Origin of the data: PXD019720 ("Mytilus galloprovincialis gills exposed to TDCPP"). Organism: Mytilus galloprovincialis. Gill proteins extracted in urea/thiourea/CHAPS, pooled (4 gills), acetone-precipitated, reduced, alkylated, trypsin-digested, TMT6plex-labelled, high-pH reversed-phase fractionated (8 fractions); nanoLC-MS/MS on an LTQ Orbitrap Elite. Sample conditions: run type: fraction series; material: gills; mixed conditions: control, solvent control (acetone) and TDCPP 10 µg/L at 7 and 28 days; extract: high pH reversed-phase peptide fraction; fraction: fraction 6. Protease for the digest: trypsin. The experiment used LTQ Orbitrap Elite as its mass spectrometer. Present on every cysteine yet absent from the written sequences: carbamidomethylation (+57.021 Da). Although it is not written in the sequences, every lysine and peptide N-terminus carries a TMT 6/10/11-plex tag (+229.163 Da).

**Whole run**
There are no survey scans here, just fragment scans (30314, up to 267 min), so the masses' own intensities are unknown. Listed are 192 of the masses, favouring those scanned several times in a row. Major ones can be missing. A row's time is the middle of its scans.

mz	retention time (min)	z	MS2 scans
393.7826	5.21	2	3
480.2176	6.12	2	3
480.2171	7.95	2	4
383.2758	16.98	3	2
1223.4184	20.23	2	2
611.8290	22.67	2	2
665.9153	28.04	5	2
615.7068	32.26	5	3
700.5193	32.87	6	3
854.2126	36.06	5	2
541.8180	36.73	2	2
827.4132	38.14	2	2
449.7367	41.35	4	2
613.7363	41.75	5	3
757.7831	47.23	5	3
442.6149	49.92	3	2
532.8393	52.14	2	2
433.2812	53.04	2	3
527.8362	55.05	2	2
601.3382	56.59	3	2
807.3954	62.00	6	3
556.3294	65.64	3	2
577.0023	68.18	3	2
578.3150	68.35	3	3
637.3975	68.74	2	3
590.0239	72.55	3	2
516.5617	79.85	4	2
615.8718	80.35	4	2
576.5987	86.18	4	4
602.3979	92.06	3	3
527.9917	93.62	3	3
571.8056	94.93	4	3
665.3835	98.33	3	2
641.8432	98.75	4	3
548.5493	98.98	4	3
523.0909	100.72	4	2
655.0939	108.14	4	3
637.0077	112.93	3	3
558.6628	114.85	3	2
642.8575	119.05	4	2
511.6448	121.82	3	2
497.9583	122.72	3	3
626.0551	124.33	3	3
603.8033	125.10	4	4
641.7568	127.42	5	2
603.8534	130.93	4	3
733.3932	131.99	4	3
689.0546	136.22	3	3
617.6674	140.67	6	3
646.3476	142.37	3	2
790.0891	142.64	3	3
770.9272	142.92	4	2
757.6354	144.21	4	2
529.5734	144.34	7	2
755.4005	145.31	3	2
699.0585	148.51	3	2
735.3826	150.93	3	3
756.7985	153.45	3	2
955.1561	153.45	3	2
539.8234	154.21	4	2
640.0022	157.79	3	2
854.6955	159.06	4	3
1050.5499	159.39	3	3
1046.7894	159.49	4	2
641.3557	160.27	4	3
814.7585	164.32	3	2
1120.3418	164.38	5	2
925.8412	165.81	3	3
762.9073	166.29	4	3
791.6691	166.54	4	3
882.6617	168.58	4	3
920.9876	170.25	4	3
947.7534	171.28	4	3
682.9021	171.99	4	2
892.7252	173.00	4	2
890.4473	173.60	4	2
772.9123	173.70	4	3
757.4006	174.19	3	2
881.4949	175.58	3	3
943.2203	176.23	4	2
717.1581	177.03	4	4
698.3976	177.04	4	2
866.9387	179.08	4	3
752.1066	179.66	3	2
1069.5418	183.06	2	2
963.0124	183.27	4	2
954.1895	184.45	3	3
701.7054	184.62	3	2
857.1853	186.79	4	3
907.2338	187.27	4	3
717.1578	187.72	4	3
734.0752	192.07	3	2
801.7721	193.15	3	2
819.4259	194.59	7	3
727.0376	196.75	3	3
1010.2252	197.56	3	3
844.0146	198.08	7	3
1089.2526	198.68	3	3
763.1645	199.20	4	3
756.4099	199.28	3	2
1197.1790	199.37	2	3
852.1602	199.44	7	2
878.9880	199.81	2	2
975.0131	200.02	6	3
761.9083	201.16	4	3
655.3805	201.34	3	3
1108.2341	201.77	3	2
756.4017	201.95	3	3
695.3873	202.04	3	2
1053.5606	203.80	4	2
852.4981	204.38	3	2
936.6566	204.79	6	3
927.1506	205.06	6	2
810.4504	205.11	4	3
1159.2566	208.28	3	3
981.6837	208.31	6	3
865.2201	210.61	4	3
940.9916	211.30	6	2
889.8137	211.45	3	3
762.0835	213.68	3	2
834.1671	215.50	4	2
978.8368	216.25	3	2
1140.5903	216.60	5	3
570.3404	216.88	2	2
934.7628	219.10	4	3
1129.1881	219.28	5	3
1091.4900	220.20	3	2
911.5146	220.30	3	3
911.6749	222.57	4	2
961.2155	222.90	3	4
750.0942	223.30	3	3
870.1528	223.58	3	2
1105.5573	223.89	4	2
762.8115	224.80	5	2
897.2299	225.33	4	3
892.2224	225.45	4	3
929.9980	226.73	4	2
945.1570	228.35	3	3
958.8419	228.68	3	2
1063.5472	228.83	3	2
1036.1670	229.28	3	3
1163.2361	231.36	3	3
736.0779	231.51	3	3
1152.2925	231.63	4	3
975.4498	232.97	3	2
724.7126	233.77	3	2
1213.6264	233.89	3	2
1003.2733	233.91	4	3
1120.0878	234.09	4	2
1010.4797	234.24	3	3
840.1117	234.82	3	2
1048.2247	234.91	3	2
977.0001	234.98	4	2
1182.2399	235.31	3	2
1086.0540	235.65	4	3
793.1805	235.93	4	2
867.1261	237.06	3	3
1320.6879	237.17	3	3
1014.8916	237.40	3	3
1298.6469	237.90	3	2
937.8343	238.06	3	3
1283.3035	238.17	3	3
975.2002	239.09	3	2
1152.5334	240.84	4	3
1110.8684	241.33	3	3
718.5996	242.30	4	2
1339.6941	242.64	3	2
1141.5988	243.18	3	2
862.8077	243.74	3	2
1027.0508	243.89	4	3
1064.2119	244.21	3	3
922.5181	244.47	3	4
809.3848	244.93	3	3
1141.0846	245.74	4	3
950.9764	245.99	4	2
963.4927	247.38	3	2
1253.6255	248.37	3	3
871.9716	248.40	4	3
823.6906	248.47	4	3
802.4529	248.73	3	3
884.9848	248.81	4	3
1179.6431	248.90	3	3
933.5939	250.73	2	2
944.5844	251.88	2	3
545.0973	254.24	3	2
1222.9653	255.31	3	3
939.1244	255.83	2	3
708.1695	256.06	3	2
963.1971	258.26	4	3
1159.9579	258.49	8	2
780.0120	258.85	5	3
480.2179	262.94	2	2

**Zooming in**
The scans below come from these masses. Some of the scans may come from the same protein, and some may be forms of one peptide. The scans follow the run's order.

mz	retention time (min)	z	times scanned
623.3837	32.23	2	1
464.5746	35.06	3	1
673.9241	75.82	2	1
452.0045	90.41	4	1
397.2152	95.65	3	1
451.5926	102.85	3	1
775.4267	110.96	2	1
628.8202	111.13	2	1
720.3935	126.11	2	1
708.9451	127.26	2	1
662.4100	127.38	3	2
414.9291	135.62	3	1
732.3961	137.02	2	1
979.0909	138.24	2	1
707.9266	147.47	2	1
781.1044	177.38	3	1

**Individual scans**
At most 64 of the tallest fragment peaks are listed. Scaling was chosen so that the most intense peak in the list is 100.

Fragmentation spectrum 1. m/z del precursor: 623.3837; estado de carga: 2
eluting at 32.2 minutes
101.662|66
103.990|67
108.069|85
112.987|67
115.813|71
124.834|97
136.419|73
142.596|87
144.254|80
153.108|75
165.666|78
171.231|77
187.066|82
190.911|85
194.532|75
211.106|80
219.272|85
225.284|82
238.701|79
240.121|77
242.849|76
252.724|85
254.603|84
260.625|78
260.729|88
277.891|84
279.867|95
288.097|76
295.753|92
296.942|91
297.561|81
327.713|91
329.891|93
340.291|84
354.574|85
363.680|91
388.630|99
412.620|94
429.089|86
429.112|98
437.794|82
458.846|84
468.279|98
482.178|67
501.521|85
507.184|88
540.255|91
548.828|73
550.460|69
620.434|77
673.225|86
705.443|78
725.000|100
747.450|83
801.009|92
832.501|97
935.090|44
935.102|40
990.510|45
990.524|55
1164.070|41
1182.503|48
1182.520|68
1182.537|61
Potential peptides: unidentified

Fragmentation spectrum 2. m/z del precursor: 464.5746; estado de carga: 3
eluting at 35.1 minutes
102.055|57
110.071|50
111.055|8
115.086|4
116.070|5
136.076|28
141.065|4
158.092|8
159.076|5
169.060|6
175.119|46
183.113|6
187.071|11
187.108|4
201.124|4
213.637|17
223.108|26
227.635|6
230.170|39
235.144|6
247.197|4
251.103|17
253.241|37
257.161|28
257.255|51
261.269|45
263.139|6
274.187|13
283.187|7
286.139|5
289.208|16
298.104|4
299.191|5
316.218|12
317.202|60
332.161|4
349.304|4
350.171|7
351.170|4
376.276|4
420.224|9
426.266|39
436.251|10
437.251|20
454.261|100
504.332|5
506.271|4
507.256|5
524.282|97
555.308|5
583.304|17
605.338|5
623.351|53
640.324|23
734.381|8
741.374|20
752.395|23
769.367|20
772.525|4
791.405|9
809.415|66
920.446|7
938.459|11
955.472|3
Potential peptides: {"SHEGEVSYVR": "very strong, 99%"}
Fragment annotation: 102.055 E immonium | 110.071 H immonium | 136.076 Y immonium | 158.092 y1-NH3 | 159.076 internal-EG-CO | 169.060 internal-EG-H2O | 175.119 y1 | 187.071 internal-EG | 187.108 internal-VS | 223.108 internal-SY-CO | 227.635 b2++ | 230.170 cleaved tag | 235.144 internal-YV-CO | 251.103 internal-SY | 257.161 y2-NH3 | 263.139 internal-YV | 274.187 y2 | 286.139 internal-GEV | 289.208 a1 | 317.202 b1 | 332.161 internal-VSY-H2O | 350.171 internal-VSY | 420.224 y3-NH3 | 426.266 a2 | 436.251 b2-H2O | 437.251 y3 | 454.261 b2 | 506.271 y4-H2O | 507.256 y4-NH3 | 524.282 y4 | 555.308 a3 | 583.304 b3 | 605.338 y5-H2O | 623.351 y5 | 640.324 b4 | 734.381 y6-H2O | 741.374 a5 | 752.395 y6 | 769.367 b5 | 791.405 y7-H2O | 809.415 y7 | 920.446 y8-H2O | 938.459 y8 | 955.472 b7

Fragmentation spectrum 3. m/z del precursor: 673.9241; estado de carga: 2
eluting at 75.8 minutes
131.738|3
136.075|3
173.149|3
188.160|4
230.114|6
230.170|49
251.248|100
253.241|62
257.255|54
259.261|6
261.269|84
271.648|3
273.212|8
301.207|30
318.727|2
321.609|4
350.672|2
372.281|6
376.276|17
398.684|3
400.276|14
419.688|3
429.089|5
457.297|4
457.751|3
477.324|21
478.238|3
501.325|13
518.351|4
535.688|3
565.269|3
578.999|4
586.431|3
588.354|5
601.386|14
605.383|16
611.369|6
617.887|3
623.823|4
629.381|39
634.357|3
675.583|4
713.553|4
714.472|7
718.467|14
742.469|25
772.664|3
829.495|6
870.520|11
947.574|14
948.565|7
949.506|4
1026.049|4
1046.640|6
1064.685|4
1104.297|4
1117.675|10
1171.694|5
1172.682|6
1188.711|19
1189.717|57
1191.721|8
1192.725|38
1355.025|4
Potential peptides: {"AVTQIQTK": "very strong, 99%"}
Fragment annotation: 230.170 cleaved tag | 273.212 a1 | 301.207 b1 | 372.281 a2 | 376.276 y1 | 400.276 b2 | 477.324 y2 | 501.325 b3 | 588.354 y3-NH3 | 601.386 a4 | 605.383 y3 | 611.369 b4-H2O | 629.381 b4 | 714.472 a5 | 718.467 y4 | 742.469 b5 | 829.495 y5-NH3 | 870.520 b6 | 947.574 y6 | 1046.640 y7

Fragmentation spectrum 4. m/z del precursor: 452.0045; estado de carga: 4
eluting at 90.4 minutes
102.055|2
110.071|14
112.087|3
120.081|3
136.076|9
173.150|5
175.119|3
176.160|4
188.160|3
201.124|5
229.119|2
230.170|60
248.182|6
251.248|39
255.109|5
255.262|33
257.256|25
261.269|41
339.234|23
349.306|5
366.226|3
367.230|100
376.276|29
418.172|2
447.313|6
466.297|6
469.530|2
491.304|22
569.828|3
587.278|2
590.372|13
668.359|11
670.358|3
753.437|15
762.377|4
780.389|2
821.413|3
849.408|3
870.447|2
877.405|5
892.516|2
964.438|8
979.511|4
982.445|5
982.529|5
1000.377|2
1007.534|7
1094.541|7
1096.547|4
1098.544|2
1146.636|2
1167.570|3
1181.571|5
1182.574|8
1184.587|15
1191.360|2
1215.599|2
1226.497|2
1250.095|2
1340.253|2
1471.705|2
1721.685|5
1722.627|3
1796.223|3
Potential peptides: {"HVSDLDRYVDK": "very strong, 99%"}
Fragment annotation: 110.071 H immonium | 112.087 R-NH3 immonium | 136.076 Y immonium | 201.124 internal-DL-CO | 229.119 internal-DL | 230.170 cleaved tag | 339.234 a1 | 367.230 b1 | 376.276 y1 | 466.297 b2 | 491.304 y2 | 590.372 y3 | 668.359 b4 | 670.358 y9++ | 753.437 y4 | 892.516 y5-NH3 | 1007.534 y6-NH3

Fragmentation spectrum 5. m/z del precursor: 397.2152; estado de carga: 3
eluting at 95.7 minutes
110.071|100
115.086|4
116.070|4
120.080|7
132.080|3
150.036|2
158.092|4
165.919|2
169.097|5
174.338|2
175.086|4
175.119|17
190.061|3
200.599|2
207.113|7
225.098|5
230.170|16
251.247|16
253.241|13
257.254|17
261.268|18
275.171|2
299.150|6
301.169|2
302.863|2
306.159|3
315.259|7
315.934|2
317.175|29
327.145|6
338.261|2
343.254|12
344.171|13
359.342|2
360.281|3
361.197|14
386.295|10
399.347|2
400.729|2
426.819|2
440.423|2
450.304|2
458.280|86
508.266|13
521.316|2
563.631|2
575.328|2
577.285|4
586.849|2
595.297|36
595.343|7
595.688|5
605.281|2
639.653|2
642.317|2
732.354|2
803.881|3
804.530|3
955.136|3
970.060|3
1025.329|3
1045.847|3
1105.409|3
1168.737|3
Potential peptides: {"IDHSFWR": "very strong, 99%"}
Fragment annotation: 110.071 H immonium | 120.080 F immonium | 158.092 y1-NH3 | 175.119 y1 | 225.098 internal-HS | 230.170 cleaved tag | 315.259 a1 | 343.254 b1 | 344.171 y2-NH3 | 361.197 y2 | 458.280 b2 | 508.266 y3 | 577.285 y4-H2O | 595.297 y4 | 595.343 b3 | 732.354 y5

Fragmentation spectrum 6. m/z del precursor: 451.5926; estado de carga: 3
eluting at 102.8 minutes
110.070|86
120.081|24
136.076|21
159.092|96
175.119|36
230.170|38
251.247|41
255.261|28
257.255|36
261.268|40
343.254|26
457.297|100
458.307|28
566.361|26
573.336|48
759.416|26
Potential peptides: {"INHWDGIIR": "very strong, 99%"}
Fragment annotation: 110.070 H immonium | 159.092 W immonium | 175.119 y1 | 230.170 cleaved tag | 343.254 b1 | 457.297 b2 | 458.307 y4 | 566.361 a3 | 573.336 y5 | 759.416 y6

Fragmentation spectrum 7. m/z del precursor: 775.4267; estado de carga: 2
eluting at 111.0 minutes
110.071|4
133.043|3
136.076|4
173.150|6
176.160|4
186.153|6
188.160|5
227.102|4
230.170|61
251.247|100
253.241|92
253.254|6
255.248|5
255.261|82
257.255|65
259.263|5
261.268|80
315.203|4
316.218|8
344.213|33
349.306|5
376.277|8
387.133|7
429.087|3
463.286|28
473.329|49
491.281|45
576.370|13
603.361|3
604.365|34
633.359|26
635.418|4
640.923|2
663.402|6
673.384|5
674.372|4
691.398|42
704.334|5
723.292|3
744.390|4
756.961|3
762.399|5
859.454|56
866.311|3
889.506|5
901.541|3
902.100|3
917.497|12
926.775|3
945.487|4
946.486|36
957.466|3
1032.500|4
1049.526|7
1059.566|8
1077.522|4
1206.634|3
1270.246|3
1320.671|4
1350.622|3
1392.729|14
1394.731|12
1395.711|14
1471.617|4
Potential peptides: {"NFLSPECPK": "very strong, 99%"}
Fragment annotation: 133.043 C(cam) immonium | 230.170 cleaved tag | 316.218 a1 | 344.213 b1 | 376.277 y1 | 387.133 internal-PEC | 463.286 a2 | 473.329 y2 | 491.281 b2 | 576.370 a3 | 604.365 b3 | 633.359 y3 | 663.402 a4 | 673.384 b4-H2O | 674.372 b4-NH3 | 691.398 b4 | 744.390 y4-H2O | 762.399 y4 | 859.454 y5 | 917.497 b6 | 946.486 y6 | 1049.526 a7 | 1059.566 y7 | 1077.522 b7 | 1206.634 y8

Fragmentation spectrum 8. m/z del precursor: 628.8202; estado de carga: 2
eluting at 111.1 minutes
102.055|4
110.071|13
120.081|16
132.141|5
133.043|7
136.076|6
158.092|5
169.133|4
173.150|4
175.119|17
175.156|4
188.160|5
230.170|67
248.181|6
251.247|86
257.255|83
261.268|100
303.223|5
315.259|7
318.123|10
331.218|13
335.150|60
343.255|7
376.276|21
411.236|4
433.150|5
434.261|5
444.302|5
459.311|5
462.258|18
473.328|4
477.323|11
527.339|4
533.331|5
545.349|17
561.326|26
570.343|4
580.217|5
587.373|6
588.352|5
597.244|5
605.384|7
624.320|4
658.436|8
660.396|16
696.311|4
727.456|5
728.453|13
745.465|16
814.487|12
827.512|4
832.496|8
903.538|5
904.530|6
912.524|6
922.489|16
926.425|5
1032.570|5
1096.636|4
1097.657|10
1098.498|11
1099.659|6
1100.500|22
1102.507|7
Potential peptides: {"TMVVFDCR": "very strong, 99%"}
Fragment annotation: 120.081 F immonium | 133.043 C(cam) immonium | 158.092 y1-NH3 | 175.119 y1 | 230.170 cleaved tag | 303.223 a1 | 318.123 y2-NH3 | 331.218 b1 | 335.150 y2 | 433.150 y3-NH3 | 434.261 a2 | 462.258 b2 | 533.331 a3 | 561.326 b3 | 580.217 y4-NH3 | 597.244 y4 | 660.396 b4 | 696.311 y5 | 922.489 b6 | 926.425 y7

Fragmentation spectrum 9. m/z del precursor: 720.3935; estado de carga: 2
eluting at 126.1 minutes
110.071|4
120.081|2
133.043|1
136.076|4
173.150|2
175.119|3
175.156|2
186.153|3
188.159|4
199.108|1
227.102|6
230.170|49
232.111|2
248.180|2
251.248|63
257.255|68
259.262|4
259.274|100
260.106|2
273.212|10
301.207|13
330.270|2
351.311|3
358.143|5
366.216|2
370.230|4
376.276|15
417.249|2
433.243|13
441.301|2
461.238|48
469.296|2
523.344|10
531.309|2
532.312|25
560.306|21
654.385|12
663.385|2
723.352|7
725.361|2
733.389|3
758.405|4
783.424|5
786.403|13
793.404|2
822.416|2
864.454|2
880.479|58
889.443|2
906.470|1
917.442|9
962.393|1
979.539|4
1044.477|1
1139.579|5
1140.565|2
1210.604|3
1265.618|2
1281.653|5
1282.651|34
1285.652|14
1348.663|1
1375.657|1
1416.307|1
Potential peptides: {"ACVPEMFK": "very strong, 99%"}
Fragment annotation: 120.081 F immonium | 133.043 C(cam) immonium | 230.170 cleaved tag | 273.212 a1 | 301.207 b1 | 358.143 internal-PEM | 376.276 y1 | 433.243 a2 | 461.238 b2 | 523.344 y2 | 532.312 a3 | 560.306 b3 | 654.385 y3 | 758.405 a5 | 783.424 y4 | 786.403 b5 | 880.479 y5 | 889.443 a6 | 917.442 b6 | 1139.579 y7

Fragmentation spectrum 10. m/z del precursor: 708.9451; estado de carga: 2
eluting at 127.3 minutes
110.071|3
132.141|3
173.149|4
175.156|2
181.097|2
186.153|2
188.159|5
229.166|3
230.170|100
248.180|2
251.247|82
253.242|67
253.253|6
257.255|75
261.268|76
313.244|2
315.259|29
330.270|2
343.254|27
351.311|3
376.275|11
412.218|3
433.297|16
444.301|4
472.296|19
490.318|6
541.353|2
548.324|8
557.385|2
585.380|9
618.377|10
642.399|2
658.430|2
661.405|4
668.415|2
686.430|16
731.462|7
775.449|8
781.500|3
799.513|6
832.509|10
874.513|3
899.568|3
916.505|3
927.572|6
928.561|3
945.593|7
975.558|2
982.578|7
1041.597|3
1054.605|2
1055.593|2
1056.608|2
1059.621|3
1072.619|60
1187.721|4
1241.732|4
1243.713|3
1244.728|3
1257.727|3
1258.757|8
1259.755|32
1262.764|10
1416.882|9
Potential peptides: {"LELTLQNK": "very strong, 99%"}
Fragment annotation: 230.170 cleaved tag | 315.259 a1 | 343.254 b1 | 376.275 y1 | 444.301 a2 | 472.296 b2 | 490.318 y2 | 557.385 a3 | 585.380 b3 | 618.377 y3 | 658.430 a4 | 668.415 b4-H2O | 686.430 b4 | 731.462 y4 | 781.500 b5-H2O | 799.513 b5 | 832.509 y5 | 927.572 b6 | 928.561 y6-NH3 | 945.593 y6 | 1416.882 parent

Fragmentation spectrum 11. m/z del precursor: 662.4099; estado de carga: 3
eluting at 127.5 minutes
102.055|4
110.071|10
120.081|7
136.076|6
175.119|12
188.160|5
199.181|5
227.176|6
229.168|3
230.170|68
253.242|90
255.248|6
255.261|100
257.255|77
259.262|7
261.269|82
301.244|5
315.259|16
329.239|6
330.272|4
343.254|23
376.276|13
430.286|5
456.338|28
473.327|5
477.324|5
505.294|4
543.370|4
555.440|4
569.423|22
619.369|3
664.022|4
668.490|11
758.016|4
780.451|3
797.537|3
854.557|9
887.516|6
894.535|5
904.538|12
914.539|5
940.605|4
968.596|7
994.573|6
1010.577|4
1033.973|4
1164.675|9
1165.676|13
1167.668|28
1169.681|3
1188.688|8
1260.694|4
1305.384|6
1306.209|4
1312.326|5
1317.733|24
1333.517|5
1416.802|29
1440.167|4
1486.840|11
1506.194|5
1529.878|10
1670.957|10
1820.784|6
Potential peptides: {"IIIVEGNIGTDKVR": "very strong, 99%"}
Fragment annotation: 102.055 E immonium | 175.119 y1 | 230.170 cleaved tag | 315.259 a1 | 343.254 b1 | 456.338 b2 | 569.423 b3 | 668.490 b4 | 797.537 b5 | 854.557 b6 | 887.516 y6-NH3 | 904.538 y6 | 940.605 a7 | 968.596 b7 | 1188.688 y9 | 1317.733 y10 | 1416.802 y11 | 1529.878 y12

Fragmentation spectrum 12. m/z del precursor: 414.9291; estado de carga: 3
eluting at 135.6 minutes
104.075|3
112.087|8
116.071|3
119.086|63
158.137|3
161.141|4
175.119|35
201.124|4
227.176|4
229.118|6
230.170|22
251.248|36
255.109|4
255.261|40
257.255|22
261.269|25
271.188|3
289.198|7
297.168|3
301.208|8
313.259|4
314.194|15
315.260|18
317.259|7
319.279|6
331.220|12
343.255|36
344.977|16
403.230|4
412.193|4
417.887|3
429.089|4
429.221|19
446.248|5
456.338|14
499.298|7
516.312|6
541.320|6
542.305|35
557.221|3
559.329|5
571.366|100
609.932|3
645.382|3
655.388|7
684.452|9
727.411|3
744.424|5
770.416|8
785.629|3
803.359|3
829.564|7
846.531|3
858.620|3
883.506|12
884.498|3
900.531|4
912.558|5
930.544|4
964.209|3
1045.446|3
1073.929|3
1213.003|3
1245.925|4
Potential peptides: {"ILDILDRR": "very strong, 99%"}
Fragment annotation: 112.087 R-NH3 immonium | 175.119 y1 | 201.124 internal-LD-CO | 227.176 internal-IL | 229.118 internal-LD | 230.170 cleaved tag | 314.194 y2-NH3 | 315.260 a1 | 331.220 y2 | 343.255 b1 | 429.221 y3-NH3 | 446.248 y3 | 456.338 b2 | 541.320 y4-H2O | 542.305 y4-NH3 | 559.329 y4 | 571.366 b3 | 655.388 y5-NH3 | 684.452 b4 | 770.416 y6-NH3 | 883.506 y7-NH3 | 900.531 y7 | 912.558 b6

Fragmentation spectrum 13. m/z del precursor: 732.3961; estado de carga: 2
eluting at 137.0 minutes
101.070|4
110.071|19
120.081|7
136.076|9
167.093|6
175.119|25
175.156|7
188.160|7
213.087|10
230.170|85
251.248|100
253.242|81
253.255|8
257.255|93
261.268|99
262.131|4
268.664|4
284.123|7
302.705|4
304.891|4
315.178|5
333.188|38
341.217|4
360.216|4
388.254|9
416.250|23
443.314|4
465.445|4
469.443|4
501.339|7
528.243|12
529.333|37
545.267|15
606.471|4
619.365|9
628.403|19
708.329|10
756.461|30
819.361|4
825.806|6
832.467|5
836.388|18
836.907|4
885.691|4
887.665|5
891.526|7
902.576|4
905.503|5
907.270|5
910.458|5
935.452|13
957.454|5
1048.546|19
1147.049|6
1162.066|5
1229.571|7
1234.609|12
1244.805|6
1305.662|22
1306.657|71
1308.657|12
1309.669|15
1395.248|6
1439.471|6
Potential peptides: {"WLVQYPDASR": "very strong, 99%"}
Fragment annotation: 101.070 Q immonium | 136.076 Y immonium | 175.119 y1 | 230.170 cleaved tag | 284.123 internal-PDA | 315.178 y3-H2O | 333.188 y3 | 341.217 internal-LVQ | 388.254 a1 | 416.250 b1 | 501.339 a2 | 528.243 y5-NH3 | 529.333 b2 | 545.267 y5 | 628.403 b3 | 708.329 y6 | 756.461 b4 | 819.361 y7-NH3 | 836.388 y7 | 935.452 y8 | 1048.546 y9

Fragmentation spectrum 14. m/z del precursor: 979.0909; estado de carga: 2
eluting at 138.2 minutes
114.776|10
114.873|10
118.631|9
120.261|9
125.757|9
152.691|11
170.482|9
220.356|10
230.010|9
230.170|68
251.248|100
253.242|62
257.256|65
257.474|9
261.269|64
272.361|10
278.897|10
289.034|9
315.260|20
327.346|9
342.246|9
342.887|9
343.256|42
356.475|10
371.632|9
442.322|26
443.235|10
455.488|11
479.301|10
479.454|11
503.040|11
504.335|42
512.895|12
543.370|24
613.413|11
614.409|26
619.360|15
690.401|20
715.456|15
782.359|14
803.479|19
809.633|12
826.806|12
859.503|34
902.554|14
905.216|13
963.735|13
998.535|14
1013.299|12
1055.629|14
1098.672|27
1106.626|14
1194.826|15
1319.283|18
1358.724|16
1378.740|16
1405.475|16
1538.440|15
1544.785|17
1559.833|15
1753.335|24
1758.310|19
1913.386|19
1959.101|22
Potential peptides: {"LVTATGSPVVLADQK": "very strong, 99%"}
Fragment annotation: 230.170 cleaved tag | 315.260 a1 | 343.256 b1 | 442.322 b2 | 504.335 y2 | 543.370 b3 | 614.409 b4 | 619.360 y3 | 690.401 y4 | 715.456 b5 | 803.479 y5 | 859.503 b7 | 902.554 y6 | 1055.629 b9 | 1098.672 y8

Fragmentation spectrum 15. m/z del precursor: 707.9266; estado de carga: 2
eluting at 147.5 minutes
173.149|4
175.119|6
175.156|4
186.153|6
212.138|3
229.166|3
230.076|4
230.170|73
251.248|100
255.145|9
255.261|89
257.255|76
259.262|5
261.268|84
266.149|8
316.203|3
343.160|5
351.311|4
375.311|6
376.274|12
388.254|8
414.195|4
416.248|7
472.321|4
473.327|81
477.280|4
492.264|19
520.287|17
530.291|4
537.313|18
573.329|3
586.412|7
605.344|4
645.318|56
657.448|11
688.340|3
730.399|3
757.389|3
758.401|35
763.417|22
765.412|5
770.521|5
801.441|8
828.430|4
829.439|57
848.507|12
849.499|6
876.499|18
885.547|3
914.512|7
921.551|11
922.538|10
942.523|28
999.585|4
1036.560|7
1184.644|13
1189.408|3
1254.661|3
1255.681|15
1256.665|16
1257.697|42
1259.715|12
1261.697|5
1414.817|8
Potential peptides: {"WNDLALPK": "very strong, 99%"}
Fragment annotation: 230.170 cleaved tag | 343.160 internal-NDL | 376.274 y1 | 388.254 a1 | 414.195 internal-NDLA | 416.248 b1 | 473.327 y2 | 530.291 b2 | 586.412 y3 | 645.318 b3 | 657.448 y4 | 758.401 b4 | 801.441 a5 | 829.439 b5 | 942.523 b6
Probably co-isolated: FDLTGIPPAPR [z=2] - 175.119 y1 | 492.264 b2 | 537.313 y5 | 605.344 b3 | 763.417 b5 | 876.499 b6 | 921.551 y9

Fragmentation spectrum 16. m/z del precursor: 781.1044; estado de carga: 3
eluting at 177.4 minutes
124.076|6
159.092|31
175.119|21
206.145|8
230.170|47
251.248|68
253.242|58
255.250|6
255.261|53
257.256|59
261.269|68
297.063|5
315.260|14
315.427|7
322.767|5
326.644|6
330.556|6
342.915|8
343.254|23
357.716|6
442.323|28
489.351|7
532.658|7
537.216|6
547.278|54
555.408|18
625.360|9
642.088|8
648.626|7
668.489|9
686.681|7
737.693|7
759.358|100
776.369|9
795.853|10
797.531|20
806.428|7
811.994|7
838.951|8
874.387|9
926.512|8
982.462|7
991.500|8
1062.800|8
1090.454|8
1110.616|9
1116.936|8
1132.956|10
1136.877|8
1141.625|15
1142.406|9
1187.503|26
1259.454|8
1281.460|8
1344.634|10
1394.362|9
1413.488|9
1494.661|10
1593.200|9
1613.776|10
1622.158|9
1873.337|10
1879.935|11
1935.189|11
Potential peptides: {"LVILEKPSEDPDWWR": "very strong, 99%"}
Fragment annotation: 159.092 W immonium | 175.119 y1 | 230.170 cleaved tag | 315.260 a1 | 343.254 b1 | 442.323 b2 | 537.216 y8-NH3++ | 547.278 y3 | 555.408 b3 | 668.489 b4 | 759.358 y5 | 797.531 b5 | 874.387 y6 | 1090.454 y8 | 1187.503 y9

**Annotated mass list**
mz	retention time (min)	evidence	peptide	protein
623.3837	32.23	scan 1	unknown	-
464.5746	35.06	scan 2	SHEGEVSYVR	Splicing factor, arginine/serine-rich 1/9 (A0A8B6C5Q8)
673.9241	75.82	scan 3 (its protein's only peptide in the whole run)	AVTQIQTK	AAA+ ATPase domain-containing protein (A0A8B6BS76) (rests on one peptide)
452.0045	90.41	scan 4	HVSDLDRYVDK	phenylalanine 4-monooxygenase (A0A8B6G0G5)
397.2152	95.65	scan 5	IDHSFWR	DNA damage-binding protein 1 (A0A8B6G855)
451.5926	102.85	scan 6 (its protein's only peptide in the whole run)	INHWDGIIR	Tubulin-specific chaperone D (A0A8B6GFI1) (rests on one peptide)
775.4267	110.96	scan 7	NFLSPECPK	Ropporin-1-like protein (A0A8B6FG53)
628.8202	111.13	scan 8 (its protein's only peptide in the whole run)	TMVVFDCR	CXXC motif containing zinc binding protein (A0A8B6GJV2) (rests on one peptide)
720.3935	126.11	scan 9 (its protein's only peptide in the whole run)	ACVPEMFK	Metalloendopeptidase (A0A8B6EHX6) (rests on one peptide)
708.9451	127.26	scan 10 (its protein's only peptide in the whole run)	LELTLQNK	Tripartite motif-containing protein 2/3 (A0A8B6E6E7) (rests on one peptide)
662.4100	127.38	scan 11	IIIVEGNIGTDKVR	NADH dehydrogenase (Ubiquinone) 1 alpha subcomplex subunit 10 (A0A8B6EMD6)
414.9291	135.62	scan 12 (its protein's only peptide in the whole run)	ILDILDRR	CARD domain-containing protein (A0A8B6CSE0) (rests on one peptide)
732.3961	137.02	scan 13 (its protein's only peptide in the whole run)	WLVQYPDASR	Uroporphyrinogen decarboxylase (A0A8B6GKB3) (rests on one peptide)
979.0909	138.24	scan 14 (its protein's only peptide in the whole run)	LVTATGSPVVLADQK	FAS1 domain-containing protein (A0A8B6F6T7) (rests on one peptide)
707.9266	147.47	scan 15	WNDLALPK	Ropporin-1-like protein (A0A8B6FG53)
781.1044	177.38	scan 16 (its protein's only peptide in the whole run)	LVILEKPSEDPDWWR	NCK adaptor protein 2 (A0A8B6DK55) (rests on one peptide)

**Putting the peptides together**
- Scans 7 and 15: 2 peptides of Ropporin-1-like protein (MGAL_10B036629, A0A8B6FG53). These scans cover residues 103-110 and 211-219 of its 223 residues.